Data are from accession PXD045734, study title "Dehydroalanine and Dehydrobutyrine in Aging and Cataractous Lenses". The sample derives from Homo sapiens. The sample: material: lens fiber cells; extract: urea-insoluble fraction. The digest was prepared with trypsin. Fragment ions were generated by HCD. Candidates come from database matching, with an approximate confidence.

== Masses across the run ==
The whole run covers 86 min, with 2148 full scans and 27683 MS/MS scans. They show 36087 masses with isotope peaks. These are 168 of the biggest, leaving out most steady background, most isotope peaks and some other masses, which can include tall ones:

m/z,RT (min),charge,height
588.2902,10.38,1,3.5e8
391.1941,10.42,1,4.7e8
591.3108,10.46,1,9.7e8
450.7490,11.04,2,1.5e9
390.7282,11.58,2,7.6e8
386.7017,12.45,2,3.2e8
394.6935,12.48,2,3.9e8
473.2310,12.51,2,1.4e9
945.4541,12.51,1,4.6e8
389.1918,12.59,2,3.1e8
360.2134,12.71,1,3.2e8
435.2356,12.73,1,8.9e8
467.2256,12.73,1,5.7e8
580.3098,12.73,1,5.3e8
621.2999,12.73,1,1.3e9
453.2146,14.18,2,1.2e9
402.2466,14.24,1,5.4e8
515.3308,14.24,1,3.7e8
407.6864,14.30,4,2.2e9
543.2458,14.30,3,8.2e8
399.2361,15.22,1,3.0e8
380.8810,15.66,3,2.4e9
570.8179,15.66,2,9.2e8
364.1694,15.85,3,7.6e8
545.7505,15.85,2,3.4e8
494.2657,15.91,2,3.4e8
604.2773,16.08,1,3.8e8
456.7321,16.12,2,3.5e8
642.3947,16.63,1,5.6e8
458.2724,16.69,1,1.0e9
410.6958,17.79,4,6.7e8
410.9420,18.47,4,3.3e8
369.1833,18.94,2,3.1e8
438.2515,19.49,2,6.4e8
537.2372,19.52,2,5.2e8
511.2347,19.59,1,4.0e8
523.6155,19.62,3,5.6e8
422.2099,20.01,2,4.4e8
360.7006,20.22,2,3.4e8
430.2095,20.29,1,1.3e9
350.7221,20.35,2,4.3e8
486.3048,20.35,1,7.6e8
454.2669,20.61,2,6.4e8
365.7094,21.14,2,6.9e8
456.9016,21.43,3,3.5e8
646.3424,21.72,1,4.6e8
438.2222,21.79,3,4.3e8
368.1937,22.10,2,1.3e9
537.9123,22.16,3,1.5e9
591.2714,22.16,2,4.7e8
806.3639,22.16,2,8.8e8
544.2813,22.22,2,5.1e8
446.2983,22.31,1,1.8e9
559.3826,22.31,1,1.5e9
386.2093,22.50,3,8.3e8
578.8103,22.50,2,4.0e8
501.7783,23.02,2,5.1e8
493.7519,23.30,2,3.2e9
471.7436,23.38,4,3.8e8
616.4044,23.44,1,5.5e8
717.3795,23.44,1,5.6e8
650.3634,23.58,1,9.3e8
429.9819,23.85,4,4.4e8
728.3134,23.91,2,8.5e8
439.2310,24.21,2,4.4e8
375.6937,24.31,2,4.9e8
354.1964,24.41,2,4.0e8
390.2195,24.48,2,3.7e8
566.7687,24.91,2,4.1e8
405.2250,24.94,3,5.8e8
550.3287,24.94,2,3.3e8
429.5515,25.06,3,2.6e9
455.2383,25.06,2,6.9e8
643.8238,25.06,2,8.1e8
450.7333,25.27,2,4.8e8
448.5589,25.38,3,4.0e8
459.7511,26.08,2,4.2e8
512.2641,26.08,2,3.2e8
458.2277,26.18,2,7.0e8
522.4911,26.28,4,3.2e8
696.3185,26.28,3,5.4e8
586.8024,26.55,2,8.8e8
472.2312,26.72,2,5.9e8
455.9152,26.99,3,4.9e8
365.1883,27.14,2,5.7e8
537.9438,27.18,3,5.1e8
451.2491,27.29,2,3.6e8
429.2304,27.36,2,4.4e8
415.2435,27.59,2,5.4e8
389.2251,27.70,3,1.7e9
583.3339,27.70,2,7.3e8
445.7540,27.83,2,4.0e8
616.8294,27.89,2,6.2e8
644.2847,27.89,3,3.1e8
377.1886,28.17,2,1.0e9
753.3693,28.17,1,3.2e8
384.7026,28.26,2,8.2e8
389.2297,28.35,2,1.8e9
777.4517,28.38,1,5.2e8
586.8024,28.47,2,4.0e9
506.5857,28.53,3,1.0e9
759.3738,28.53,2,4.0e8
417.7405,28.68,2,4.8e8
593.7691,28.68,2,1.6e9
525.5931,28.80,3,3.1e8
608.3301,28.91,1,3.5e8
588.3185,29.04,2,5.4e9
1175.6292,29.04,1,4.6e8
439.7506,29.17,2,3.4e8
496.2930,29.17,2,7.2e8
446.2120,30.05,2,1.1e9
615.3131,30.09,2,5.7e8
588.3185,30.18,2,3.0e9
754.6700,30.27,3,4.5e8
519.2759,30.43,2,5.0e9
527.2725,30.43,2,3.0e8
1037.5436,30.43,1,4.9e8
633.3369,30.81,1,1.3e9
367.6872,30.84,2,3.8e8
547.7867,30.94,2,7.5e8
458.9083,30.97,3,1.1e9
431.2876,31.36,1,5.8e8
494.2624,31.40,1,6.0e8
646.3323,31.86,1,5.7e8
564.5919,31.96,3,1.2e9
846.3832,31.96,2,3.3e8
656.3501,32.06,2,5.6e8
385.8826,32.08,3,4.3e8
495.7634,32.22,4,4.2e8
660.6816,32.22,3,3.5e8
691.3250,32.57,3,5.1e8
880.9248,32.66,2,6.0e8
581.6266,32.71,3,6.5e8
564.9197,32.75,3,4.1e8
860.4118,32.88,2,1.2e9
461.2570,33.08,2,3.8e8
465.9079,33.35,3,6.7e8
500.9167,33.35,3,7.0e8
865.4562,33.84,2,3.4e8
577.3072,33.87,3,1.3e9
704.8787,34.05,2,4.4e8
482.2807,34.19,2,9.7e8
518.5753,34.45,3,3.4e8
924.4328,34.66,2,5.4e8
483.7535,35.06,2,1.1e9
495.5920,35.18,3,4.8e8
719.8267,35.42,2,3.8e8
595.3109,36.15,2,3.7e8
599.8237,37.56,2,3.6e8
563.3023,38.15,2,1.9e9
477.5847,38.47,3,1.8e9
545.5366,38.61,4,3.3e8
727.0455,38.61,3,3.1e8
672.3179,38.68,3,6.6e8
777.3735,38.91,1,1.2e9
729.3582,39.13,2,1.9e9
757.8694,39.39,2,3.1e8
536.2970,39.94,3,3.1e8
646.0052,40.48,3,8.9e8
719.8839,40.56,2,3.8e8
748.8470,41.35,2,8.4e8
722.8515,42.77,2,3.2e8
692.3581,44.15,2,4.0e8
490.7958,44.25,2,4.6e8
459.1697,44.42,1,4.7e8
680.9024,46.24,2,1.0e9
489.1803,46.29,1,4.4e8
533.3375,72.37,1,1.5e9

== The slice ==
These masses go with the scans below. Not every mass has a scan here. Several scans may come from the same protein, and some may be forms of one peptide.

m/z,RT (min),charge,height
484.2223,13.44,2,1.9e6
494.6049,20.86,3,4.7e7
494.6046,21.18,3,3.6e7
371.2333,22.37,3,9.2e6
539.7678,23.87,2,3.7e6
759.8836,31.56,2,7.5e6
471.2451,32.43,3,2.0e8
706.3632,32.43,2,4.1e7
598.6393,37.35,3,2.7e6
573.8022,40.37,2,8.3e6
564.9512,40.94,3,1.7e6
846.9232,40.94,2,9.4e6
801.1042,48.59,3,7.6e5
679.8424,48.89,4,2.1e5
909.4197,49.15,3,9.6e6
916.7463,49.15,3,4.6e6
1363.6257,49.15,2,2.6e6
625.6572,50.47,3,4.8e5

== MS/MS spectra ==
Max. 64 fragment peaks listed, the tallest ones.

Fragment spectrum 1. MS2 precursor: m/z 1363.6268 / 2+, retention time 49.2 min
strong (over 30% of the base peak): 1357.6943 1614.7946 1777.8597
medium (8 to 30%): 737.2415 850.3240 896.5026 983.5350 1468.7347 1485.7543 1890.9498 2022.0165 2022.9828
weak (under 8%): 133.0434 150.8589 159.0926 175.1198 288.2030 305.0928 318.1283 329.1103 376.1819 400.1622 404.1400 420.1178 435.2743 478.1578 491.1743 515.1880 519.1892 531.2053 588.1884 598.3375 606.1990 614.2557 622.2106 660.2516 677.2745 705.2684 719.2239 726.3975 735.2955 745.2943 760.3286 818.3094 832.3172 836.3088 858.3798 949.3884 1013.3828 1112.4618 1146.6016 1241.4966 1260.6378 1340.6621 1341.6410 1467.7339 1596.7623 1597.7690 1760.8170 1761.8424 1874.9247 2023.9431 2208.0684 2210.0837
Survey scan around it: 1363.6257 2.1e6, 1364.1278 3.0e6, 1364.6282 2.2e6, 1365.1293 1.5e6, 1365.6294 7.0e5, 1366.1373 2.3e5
Fragment annotation: 175.12 y1 +R, 288.20 y2 +L, 435.27 y3 +F, 598.34 y4 +Y, 726.40 y5 +Q, 896.50 y7 +GL, 983.54 y8 +S, 1146.60 y9 +Y, 1260.64 y10 +N, 1357.69 y11 +P, 1485.75 y12 +Q, 1614.79 y13 +E, 1777.86 y14 +Y, 1890.95 y15 +L, 2208.07 y17 +WM, 519.19 b5, 705.27 b6 +W, 836.31 b7 +M, 949.39 b8 +L, 1112.46 b9 +Y, 1241.50 b10 +E, 1340.66 y11-NH3, 1467.73 y12-H2O, 1468.73 y12-NH3, 1597.77 y13-NH3, 677.27 a6, 305.09 internal-SGC(cam), 318.13 internal-WM, 404.14 internal-GC(cam)W, 420.12 internal-DSGC(cam), 478.16 internal-C(cam)WM, 491.17 internal-SGC(cam)W, 133.04 imm. C(cam), 159.09 imm. W
Interpretation: VDSGC(cam)WMLYEQPNYSGLQYFLR (prob. 99%)
Source protein: Gamma-crystallin D (CRYGD, P07320)

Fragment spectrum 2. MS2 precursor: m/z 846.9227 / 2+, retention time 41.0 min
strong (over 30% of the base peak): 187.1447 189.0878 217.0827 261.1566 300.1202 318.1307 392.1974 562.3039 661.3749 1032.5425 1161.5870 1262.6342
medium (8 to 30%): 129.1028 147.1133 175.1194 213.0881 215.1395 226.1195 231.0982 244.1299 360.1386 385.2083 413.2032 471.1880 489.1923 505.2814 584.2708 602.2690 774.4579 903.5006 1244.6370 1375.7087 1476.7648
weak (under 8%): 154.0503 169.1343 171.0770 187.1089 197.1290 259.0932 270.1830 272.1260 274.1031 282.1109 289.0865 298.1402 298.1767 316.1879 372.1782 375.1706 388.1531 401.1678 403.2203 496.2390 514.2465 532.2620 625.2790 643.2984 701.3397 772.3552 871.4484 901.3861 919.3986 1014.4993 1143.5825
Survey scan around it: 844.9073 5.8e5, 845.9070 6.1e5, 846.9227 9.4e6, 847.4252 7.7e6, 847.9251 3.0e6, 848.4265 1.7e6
Fragment annotation: 147.11 y1 +K, 261.16 y2 +N, 392.20 y3 +M, 505.28 y4 +L, 562.30 y5 +G, 661.37 y6 +V, 774.46 y7 +L, 903.50 y8 +E, 1032.54 y9 +E, 1161.59 y10 +E, 1262.63 y11 +T, 1375.71 y12 +I, 1476.76 y13 +T, 217.08 b2 +SE, 318.13 b3 +T, 532.26 b5 +IT, 919.40 b8 +EEE, 129.10 y1-H2O, 244.13 y2-NH3, 375.17 y3-NH3, 1143.58 y10-H2O, 300.12 b3-H2O, 413.20 b4-H2O, 643.30 b6-H2O, 901.39 b8-H2O, 189.09 a2, 187.14 internal-TI-CO, 197.13 internal-TI-H2O, 213.09 internal-ET-H2O, 215.14 internal-TI, 231.10 internal-ET, 259.09 internal-EE, 270.18 internal-LVG, 298.18 internal-TIT-H2O, 316.19 internal-TIT, 360.14 internal-TEE, 372.18 internal-EEL
Interpretation: SETITEEELVGLMNK (prob. 99%)
Source protein: Carbonyl reductase [NADPH] 1 (CBR1, P16152)

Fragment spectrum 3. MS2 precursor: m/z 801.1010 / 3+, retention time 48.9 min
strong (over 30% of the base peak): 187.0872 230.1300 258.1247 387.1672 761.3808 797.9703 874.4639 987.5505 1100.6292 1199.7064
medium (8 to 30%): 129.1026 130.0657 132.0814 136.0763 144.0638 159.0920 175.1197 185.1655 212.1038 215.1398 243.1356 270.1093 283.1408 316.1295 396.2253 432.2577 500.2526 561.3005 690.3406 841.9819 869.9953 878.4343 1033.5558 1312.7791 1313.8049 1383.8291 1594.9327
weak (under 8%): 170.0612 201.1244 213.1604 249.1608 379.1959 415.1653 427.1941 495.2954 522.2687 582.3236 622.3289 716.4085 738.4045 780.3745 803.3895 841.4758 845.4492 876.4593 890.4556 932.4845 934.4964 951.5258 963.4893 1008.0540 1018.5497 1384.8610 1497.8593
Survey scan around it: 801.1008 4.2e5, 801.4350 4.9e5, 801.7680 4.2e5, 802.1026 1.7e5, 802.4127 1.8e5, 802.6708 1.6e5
Fragment annotation: 175.12 y1 +R, 432.26 y3 +KE, 561.30 y4 +E, 690.34 y5 +Q(deam), 761.38 y6 +A, 874.46 y7 +I, 987.55 y8 +L, 1100.63 y9 +L, 1199.71 y10 +V, 1312.78 y11 +L, 1383.83 y12 +A, 1497.86 y13 +N, 1594.93 y14 +P, 797.97 y14 2+, 841.48 y15 2+ +S, 870.00 y16 2+ +G, 951.53 y17 2+ +Y, 1008.05 y18 2+ +L, 258.12 b2 +AW, 387.17 b3 +E, 500.25 b4 +L, 230.13 a2, 185.17 internal-LV-CO, 212.10 internal-PN, 213.16 internal-LV, 215.14 internal-EL-CO, 243.14 internal-EL, 283.14 internal-PNA, 316.13 internal-WE, 396.23 internal-PNAL, 495.30 internal-PNALV, 136.08 imm. Y, 159.09 imm. W
Interpretation: AWELYGSPNALVLLIAQ(deam)EKER (prob. 99%)
Source protein: Glutathione synthetase (GSS, P48637)

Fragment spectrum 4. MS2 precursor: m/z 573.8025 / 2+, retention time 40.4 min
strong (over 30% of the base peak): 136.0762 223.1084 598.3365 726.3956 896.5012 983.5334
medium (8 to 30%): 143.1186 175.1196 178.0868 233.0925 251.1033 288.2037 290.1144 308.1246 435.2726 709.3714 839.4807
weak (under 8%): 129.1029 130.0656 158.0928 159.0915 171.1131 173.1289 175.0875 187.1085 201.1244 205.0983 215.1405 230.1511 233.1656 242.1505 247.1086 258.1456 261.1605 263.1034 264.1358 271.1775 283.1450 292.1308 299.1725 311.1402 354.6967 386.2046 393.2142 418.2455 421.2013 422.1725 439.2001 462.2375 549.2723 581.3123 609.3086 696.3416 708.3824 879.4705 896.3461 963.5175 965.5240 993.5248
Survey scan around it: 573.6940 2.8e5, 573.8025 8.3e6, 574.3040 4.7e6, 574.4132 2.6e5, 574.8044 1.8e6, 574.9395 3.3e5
Compared with scan 1, this peptide measures about 1579.65 Da lighter. The peaks in common include that scan's y1, y2, y3, y4, y5, y7 and y8.
Fragment annotation: 175.12 y1 +R, 288.20 y2 +L, 435.27 y3 +F, 598.34 y4 +Y, 726.40 y5 +Q, 839.48 y6 +L, 896.50 y7 +G, 983.53 y8 +S, 251.10 b2 +YS, 308.12 b3 +G, 549.27 b5 +LQ, 158.09 y1-NH3, 271.18 y2-NH3, 418.25 y3-NH3, 581.31 y4-NH3, 709.37 y5-NH3, 879.47 y7-NH3, 965.52 y8-H2O, 233.09 b2-H2O, 290.11 b3-H2O, 223.11 a2, 143.12 internal-GL-CO, 171.11 internal-GL, 233.17 internal-FL-CO, 242.15 internal-LQ, 258.15 internal-SGL, 261.16 internal-FL, 264.14 internal-QY-CO, 283.15 internal-YF-CO, 292.13 internal-QY, 299.17 internal-GLQ, 311.14 internal-YF, 386.20 internal-SGLQ, 439.20 internal-QYF, 462.24 internal-GLQY, 136.08 imm. Y
Interpretation: YSGLQYFLR (prob. 99%)
Source protein: Gamma-crystallin D (CRYGD, P07320)

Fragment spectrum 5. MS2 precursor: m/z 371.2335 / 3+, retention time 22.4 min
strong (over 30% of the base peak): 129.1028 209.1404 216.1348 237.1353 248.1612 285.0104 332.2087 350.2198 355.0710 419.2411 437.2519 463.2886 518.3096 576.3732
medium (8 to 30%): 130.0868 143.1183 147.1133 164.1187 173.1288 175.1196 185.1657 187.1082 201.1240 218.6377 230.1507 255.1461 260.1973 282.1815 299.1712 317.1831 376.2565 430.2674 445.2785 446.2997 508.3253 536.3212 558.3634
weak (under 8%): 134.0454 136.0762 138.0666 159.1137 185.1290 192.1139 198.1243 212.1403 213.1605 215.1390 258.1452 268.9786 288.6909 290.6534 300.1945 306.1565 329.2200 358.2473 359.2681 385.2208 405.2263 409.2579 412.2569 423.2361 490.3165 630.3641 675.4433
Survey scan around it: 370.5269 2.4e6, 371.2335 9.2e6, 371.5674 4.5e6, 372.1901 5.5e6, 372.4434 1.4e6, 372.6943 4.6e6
Fragment annotation: 147.11 y1 +K, 248.16 y2 +T, 376.26 y3 +K, 463.29 y4 +S, 576.37 y5 +L, 288.69 y5 2+, 675.44 y6 +V, 237.14 b2 +HV, 350.22 b3 +L, 437.25 b4 +S, 536.32 b5 +V, 129.10 y1-H2O, 130.09 y1-NH3, 230.15 y2-H2O, 358.25 y3-H2O, 445.28 y4-H2O, 558.36 y5-H2O, 329.22 y6-H2O 2+, 332.21 b3-H2O, 419.24 b4-H2O, 518.31 b5-H2O, 209.14 a2, 409.26 a4, 508.33 a5, 159.11 internal-SV-CO, 173.13 internal-LS-CO, 185.17 internal-VL-CO, 187.11 internal-SV, 198.12 internal-SK-H2O, 201.12 internal-LS, 213.16 internal-VL, 216.13 internal-SK, 282.18 internal-VLS-H2O, 299.17 internal-SKT-H2O, 300.19 internal-VLS, 317.18 internal-SKT, 430.27 internal-LSKT
Interpretation: HVLSVLSKTK (prob. 99%)
Source protein: Glutathione synthetase (GSS, P48637)

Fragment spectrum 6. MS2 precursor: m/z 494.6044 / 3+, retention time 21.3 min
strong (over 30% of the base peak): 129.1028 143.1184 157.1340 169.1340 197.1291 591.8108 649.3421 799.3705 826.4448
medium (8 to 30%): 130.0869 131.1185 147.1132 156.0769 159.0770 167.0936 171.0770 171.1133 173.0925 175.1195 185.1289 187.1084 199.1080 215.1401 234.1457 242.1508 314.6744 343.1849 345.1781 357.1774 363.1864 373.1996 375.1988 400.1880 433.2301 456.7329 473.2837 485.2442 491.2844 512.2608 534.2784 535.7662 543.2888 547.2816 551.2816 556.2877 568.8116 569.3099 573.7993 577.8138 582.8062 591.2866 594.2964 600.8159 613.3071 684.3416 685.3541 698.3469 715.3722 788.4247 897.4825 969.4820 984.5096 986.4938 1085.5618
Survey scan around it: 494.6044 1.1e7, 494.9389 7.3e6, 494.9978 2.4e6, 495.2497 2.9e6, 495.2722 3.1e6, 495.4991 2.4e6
Fragment annotation: 147.11 y1 +K, 897.48 y7, 984.51 y8 +S, 649.34 y11 2+ +ALE, 433.23 y11 3+, 185.13 b2 +LA, 129.10 y1-H2O, 130.09 y1-NH3, 157.13 a2
Interpretation: LAALESSIEQRLK plus an aluminium ion in place of three protons (+23.958 Da), site not determined (prob. 40%)
Source protein: Serine/threonine-protein kinase SMG1 (SMG1, Q96Q15), if the peptide is right

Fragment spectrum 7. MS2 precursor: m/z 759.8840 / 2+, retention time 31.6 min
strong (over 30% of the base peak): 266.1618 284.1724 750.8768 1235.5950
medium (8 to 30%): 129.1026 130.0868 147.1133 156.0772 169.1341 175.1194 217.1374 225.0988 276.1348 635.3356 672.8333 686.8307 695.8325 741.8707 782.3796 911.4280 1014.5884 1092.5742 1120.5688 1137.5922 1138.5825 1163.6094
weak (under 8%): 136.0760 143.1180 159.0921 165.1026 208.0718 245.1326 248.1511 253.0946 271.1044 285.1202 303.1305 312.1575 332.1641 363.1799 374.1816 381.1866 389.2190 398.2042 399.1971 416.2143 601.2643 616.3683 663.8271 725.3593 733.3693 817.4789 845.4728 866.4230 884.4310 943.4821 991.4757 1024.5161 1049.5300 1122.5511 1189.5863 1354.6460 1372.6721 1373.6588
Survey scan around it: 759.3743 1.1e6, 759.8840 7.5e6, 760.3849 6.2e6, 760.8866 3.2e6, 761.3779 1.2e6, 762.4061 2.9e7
Fragment annotation: no ion series assigned
Interpretation: not identified

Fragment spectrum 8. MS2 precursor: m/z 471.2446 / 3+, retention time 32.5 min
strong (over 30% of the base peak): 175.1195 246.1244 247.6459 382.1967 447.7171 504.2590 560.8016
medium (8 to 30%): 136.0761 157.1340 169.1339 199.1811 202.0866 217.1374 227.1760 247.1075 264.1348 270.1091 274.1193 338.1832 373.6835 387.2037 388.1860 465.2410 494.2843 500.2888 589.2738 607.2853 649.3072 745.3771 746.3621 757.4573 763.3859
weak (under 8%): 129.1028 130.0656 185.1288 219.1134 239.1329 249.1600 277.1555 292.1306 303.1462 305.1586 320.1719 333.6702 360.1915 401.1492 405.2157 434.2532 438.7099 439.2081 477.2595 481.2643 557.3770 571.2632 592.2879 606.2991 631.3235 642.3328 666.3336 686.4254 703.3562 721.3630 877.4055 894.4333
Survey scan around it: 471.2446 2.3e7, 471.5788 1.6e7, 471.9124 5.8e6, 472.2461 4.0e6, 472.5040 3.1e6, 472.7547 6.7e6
Fragment annotation: 175.12 y1 +R, 494.28 y3 +YR, 247.65 y3 2+, 305.16 y4 2+ +D, 666.33 y5 +G, 333.67 y5 2+, 763.39 y6 +P, 382.20 y6 2+, 894.43 y7 +M, 447.72 y7 2+, 504.26 y8 2+ +L, 560.80 y9 2+ +L, 642.33 y10 2+ +Y, 292.13 b2 +QY, 405.22 b3 +L, 477.26 y3-NH3, 239.13 y3-NH3 2+, 592.29 y4-NH3, 649.31 y5-NH3, 745.38 y6-H2O, 746.36 y6-NH3, 373.68 y6-NH3 2+, 877.41 y7-NH3, 438.71 y7-H2O 2+, 439.21 y7-NH3 2+, 274.12 b2-H2O, 387.20 b3-H2O, 388.19 b3-NH3, 500.29 b4-H2O, 631.32 b5-H2O, 264.13 a2, 465.24 precursor-H2O 3+, 199.18 internal-LL-CO, 227.18 internal-LL, 249.16 internal-YL-CO, 270.11 internal-PGD, 277.16 internal-YL, 320.17 internal-YR, 401.15 internal-MPGD, 589.27 internal-PGDYR, 136.08 imm. Y
Interpretation: QYLLMPGDYRR (prob. 99%)
Source protein: Gamma-crystallin D (CRYGD, P07320)

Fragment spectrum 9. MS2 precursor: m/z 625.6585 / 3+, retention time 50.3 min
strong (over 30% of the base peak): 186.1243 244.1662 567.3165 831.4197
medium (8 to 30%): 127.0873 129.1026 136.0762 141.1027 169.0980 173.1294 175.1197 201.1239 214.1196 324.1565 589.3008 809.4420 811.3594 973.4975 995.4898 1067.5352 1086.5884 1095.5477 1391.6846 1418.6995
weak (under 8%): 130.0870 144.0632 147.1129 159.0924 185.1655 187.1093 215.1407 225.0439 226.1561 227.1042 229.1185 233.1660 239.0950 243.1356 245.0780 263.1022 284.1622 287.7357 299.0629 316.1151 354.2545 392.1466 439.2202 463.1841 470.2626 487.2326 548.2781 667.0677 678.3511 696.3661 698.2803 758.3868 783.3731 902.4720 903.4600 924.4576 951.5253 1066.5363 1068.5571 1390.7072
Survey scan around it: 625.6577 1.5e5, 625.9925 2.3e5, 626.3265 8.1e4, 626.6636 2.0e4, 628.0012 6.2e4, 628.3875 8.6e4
Fragment annotation: 147.11 y1 +K, 244.17 y2 +P, 187.11 y3 2+ +E, 470.26 y4 +P, 567.32 y5 +P, 284.16 y5 2+, 696.37 y6 +E, 809.44 y7 +L, 951.53 y9 +AA, 831.42 y15 2+, 214.12 b2 +NV, 698.28 b6, 811.36 b7 +I, 924.46 b8 +L, 995.49 b9 +A, 1066.54 b10 +A, 129.10 y1-H2O, 130.09 y1-NH3, 226.16 y2-H2O, 678.35 y6-H2O, 186.12 a2, 783.37 a7, 215.14 internal-LE-CO, 227.10 internal-EP, 243.14 internal-LE, 324.16 internal-EPP
Interpretation: NVFDEAILAALEPPEPK with a sodium ion in place of a proton (+21.982 Da); the site is not settled (prob. 90%)
Source protein: Cell division control protein 42 homolog (CDC42, P60953)

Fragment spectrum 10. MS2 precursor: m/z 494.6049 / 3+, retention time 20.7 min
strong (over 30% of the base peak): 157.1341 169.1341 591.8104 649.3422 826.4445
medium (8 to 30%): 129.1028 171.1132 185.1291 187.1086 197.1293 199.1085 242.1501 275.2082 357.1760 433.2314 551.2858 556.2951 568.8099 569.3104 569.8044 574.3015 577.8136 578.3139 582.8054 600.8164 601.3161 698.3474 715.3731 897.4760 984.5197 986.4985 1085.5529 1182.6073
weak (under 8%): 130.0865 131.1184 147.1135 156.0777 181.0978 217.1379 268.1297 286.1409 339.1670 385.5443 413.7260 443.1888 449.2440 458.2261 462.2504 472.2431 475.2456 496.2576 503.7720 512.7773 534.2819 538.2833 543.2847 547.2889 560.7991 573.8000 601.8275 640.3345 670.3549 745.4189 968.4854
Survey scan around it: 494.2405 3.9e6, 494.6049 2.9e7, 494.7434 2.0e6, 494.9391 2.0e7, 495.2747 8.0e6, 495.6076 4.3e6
Fragment annotation: 147.11 y1 +K, 897.48 y7, 449.24 y7 2+, 984.52 y8 +S, 649.34 y11 2+ +ALE, 433.23 y11 3+, 185.13 b2 +LA, 129.10 y1-H2O, 130.09 y1-NH3, 640.33 y11-H2O 2+, 157.13 a2
Interpretation: LAALESSIEQRLK with an aluminium ion in place of three protons (+23.958 Da) (unlocalised) (prob. 30%)
Source protein: Serine/threonine-protein kinase SMG1 (SMG1, Q96Q15), if the peptide is right

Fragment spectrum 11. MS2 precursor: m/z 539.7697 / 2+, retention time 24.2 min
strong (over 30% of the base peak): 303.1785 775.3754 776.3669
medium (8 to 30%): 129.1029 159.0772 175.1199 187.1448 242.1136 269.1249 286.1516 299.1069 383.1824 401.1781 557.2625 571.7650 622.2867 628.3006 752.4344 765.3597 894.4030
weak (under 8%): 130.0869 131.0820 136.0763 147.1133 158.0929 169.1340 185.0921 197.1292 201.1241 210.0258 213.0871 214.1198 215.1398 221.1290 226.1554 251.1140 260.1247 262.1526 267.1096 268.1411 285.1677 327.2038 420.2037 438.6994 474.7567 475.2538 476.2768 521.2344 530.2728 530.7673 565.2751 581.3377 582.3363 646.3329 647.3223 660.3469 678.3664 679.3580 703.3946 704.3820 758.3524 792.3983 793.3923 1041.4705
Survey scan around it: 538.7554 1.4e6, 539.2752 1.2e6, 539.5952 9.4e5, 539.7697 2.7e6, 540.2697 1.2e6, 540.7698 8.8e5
Fragment annotation: 175.12 y1 +R, 303.18 y2 +Q, 565.28 y4 +FD, 678.37 y5 +I, 793.39 y6 +N(deam), 475.25 y7 2+ +R, 286.15 b2 +ER, 401.18 b3 +N(deam), 776.37 b6 +IFD, 158.09 y1-NH3, 285.17 y2-H2O, 660.35 y5-H2O, 775.38 y6-H2O, 268.14 b2-H2O, 269.12 b2-NH3, 758.35 b6-H2O, 530.77 precursor-H2O 2+
Interpretation: ERN(deam)IFDQR (prob. 95%)
Source protein: Glutathione synthetase (GSS, P48637)

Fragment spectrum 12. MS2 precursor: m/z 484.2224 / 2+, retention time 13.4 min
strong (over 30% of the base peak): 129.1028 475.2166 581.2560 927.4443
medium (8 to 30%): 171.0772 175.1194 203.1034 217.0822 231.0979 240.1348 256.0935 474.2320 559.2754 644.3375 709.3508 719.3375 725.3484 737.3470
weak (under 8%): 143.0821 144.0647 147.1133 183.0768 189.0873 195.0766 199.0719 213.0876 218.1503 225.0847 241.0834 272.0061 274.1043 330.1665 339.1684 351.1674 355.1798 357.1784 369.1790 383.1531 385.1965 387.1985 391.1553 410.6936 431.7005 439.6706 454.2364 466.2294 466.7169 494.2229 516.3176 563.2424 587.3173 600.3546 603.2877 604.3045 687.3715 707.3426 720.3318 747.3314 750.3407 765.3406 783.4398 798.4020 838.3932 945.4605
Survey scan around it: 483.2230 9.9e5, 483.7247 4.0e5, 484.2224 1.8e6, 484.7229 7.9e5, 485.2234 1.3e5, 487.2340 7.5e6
Fragment annotation: 147.11 y1 +K, 218.15 y2 +A, 709.35 y6, 355.18 y6 2+, 838.39 y7 +E, 129.10 y1-H2O, 410.69 y7-H2O 2+, 241.08 b2-H2O, 383.15 b4-H2O, 231.10 a2, 475.22 precursor-H2O 2+
Interpretation: EEAAE(cam)YAK (prob. 50%)
Source protein: Small ribosomal subunit protein eS6 (RPS6, P62753), if the peptide is right

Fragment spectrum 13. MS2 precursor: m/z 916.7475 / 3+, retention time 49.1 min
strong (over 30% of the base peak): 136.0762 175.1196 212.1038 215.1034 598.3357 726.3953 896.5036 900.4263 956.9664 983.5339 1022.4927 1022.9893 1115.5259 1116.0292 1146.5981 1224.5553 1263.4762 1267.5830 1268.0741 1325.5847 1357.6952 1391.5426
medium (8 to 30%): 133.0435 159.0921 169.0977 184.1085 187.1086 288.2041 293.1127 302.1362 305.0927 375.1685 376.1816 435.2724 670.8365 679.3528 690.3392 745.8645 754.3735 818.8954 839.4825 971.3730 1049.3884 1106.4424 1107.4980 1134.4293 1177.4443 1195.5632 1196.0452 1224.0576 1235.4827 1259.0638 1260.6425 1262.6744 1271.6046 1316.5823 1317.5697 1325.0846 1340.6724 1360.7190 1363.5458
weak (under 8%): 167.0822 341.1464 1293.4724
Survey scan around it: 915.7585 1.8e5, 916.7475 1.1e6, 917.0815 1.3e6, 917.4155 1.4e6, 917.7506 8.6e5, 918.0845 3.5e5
Against scan 1, the neutral mass is about 21.98 Da heavier. Shared peaks include that scan's y3, y4, y5, y7, y8, y9, y10 and y11. Moved by the same mass: scan 1's b10 to 1263.48.
Fragment annotation: 175.12 y1 +R, 288.20 y2 +L, 435.27 y3 +F, 598.34 y4 +Y, 726.40 y5 +Q, 839.48 y6 +L, 896.50 y7 +G, 983.53 y8 +S, 1146.60 y9 +Y, 1260.64 y10 +N, 1357.70 y11 +P, 679.35 y11 2+, 818.90 y13 2+ +E(na)Q, 900.43 y14 2+ +Y, 956.97 y15 2+ +L, 1022.49 y16 2+ +M, 1115.53 y17 2+ +W, 1224.06 y19 2+ +GC(cam), 1325.08 y21 2+ +DS, 215.10 b2 +VD, 302.14 b3 +S, 1263.48 b10, 1391.54 b11 +Q, 1340.67 y11-NH3, 670.84 y11-NH3 2+, 1259.06 y20-NH3 2+, 1316.58 y21-NH3 2+, 341.15 b4-H2O, 187.11 a2, 1235.48 a10, 1363.55 a11, 184.11 internal-PN-CO, 212.10 internal-PN, 305.09 internal-SGC(cam), 375.17 internal-PNY, 133.04 imm. C(cam), 136.08 imm. Y, 159.09 imm. W, 1022.99 y16 2+ iso1, 1116.03 y17 2+ iso1, 1224.56 y19 2+ iso1, 1325.58 y21 2+ iso1
Interpretation: VDSGC(cam)WMLYEQPNYSGLQYFLR with a sodium ion in place of a proton (+21.982 Da) (unlocalised) (prob. 90%)
Source protein: Gamma-crystallin D (CRYGD, P07320)

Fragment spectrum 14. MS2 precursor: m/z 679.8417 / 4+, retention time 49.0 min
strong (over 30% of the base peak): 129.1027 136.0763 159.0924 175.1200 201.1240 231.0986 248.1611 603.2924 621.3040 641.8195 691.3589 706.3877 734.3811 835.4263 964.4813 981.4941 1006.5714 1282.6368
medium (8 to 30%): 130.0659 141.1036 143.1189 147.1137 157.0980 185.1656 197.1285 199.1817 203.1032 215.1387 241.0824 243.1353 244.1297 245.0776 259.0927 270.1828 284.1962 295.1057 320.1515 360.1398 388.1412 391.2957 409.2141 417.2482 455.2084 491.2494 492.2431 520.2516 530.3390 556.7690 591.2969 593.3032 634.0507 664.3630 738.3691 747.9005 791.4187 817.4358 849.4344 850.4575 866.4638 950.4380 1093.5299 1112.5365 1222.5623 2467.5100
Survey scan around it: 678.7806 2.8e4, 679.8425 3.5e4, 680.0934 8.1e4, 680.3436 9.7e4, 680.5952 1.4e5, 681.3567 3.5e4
Fragment annotation: 147.11 y1 +K, 248.16 y2 +T, 591.30 y5 +VED, 738.37 y6 +F, 866.46 y7 +K, 981.49 y8 +N(deam), 491.25 y8 2+, 1112.54 y9 +M, 556.77 y9 2+, 409.21 y10 3+ +L, 1282.64 y11 +G, 641.82 y11 2+, 691.36 y12 2+ +V, 747.90 y13 2+ +L, 520.25 b4, 621.30 b5 +T, 734.38 b6 +I, 835.43 b7 +T, 964.48 b8 +E, 1093.53 b9 +E, 1222.56 b10 +E, 129.10 y1-H2O, 849.43 y7-NH3, 603.29 b5-H2O, 817.44 b7-H2O, 593.30 a5, 706.39 a6, 157.10 internal-VG, 197.13 internal-TI-H2O, 203.10 internal-ET-CO, 215.14 internal-TI, 231.10 internal-ET, 241.08 internal-EE-H2O, 243.14 internal-EL, 244.13 internal-N(deam)K, 245.08 internal-ED, 259.09 internal-EE, 270.18 internal-LVG, 360.14 internal-TEE
Interpretation: FRSETITEEELVGLMN(deam)KFVEDTK (prob. 99%)
Source protein: Carbonyl reductase [NADPH] 1 (CBR1, P16152)

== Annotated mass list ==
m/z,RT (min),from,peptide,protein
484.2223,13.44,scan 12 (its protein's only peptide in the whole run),EEAAE(cam)YAK (uncertain),"RPS6, if the peptide is right (rests on one peptide)"
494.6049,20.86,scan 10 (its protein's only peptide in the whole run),LAALESSIEQRLK + an aluminium ion in place of three protons (+23.958 Da) (site open) (only a guess),"SMG1, if the peptide is right (rests on one peptide)"
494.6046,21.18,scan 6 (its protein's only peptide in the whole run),"LAALESSIEQRLK, carrying an aluminium ion in place of three protons (+23.958 Da) at an undetermined site (only a guess)","SMG1, if the peptide is right (rests on one peptide)"
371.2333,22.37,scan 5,HVLSVLSKTK,GSS
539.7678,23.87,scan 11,ERN(deam)IFDQR,GSS
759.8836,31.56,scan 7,no label,-
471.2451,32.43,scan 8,QYLLMPGDYRR,CRYGD
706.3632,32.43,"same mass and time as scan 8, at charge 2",QYLLMPGDYRR,CRYGD
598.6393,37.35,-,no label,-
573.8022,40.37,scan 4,YSGLQYFLR,CRYGD
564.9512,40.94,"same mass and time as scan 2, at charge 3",SETITEEELVGLMNK,CBR1
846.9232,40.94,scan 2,SETITEEELVGLMNK,CBR1
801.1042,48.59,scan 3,AWELYGSPNALVLLIAQ(deam)EKER,GSS
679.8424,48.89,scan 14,FRSETITEEELVGLMN(deam)KFVEDTK,CBR1
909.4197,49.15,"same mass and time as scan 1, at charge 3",VDSGC(cam)WMLYEQPNYSGLQYFLR,CRYGD
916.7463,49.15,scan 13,"VDSGC(cam)WMLYEQPNYSGLQYFLR plus a sodium ion in place of a proton (+21.982 Da), site not determined",CRYGD
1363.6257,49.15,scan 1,VDSGC(cam)WMLYEQPNYSGLQYFLR,CRYGD
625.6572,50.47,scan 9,NVFDEAILAALEPPEPK + a sodium ion in place of a proton (+21.982 Da) (site open),CDC42

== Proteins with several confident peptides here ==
- Scans 1, 4, 8 and 13: 3 peptides of Gamma-crystallin D (CRYGD, P07320). These scans cover residues 38-59 and 143-153 of its 174 residues.
- Scans 2 and 14: 2 peptides of Carbonyl reductase [NADPH] 1 (CBR1, P16152). These scans cover residues 158-180 of its 277 residues.
- Scans 3, 5 and 11: 3 peptides of Glutathione synthetase (GSS, P48637). These scans cover residues 165-174 and 195-221 of its 474 residues.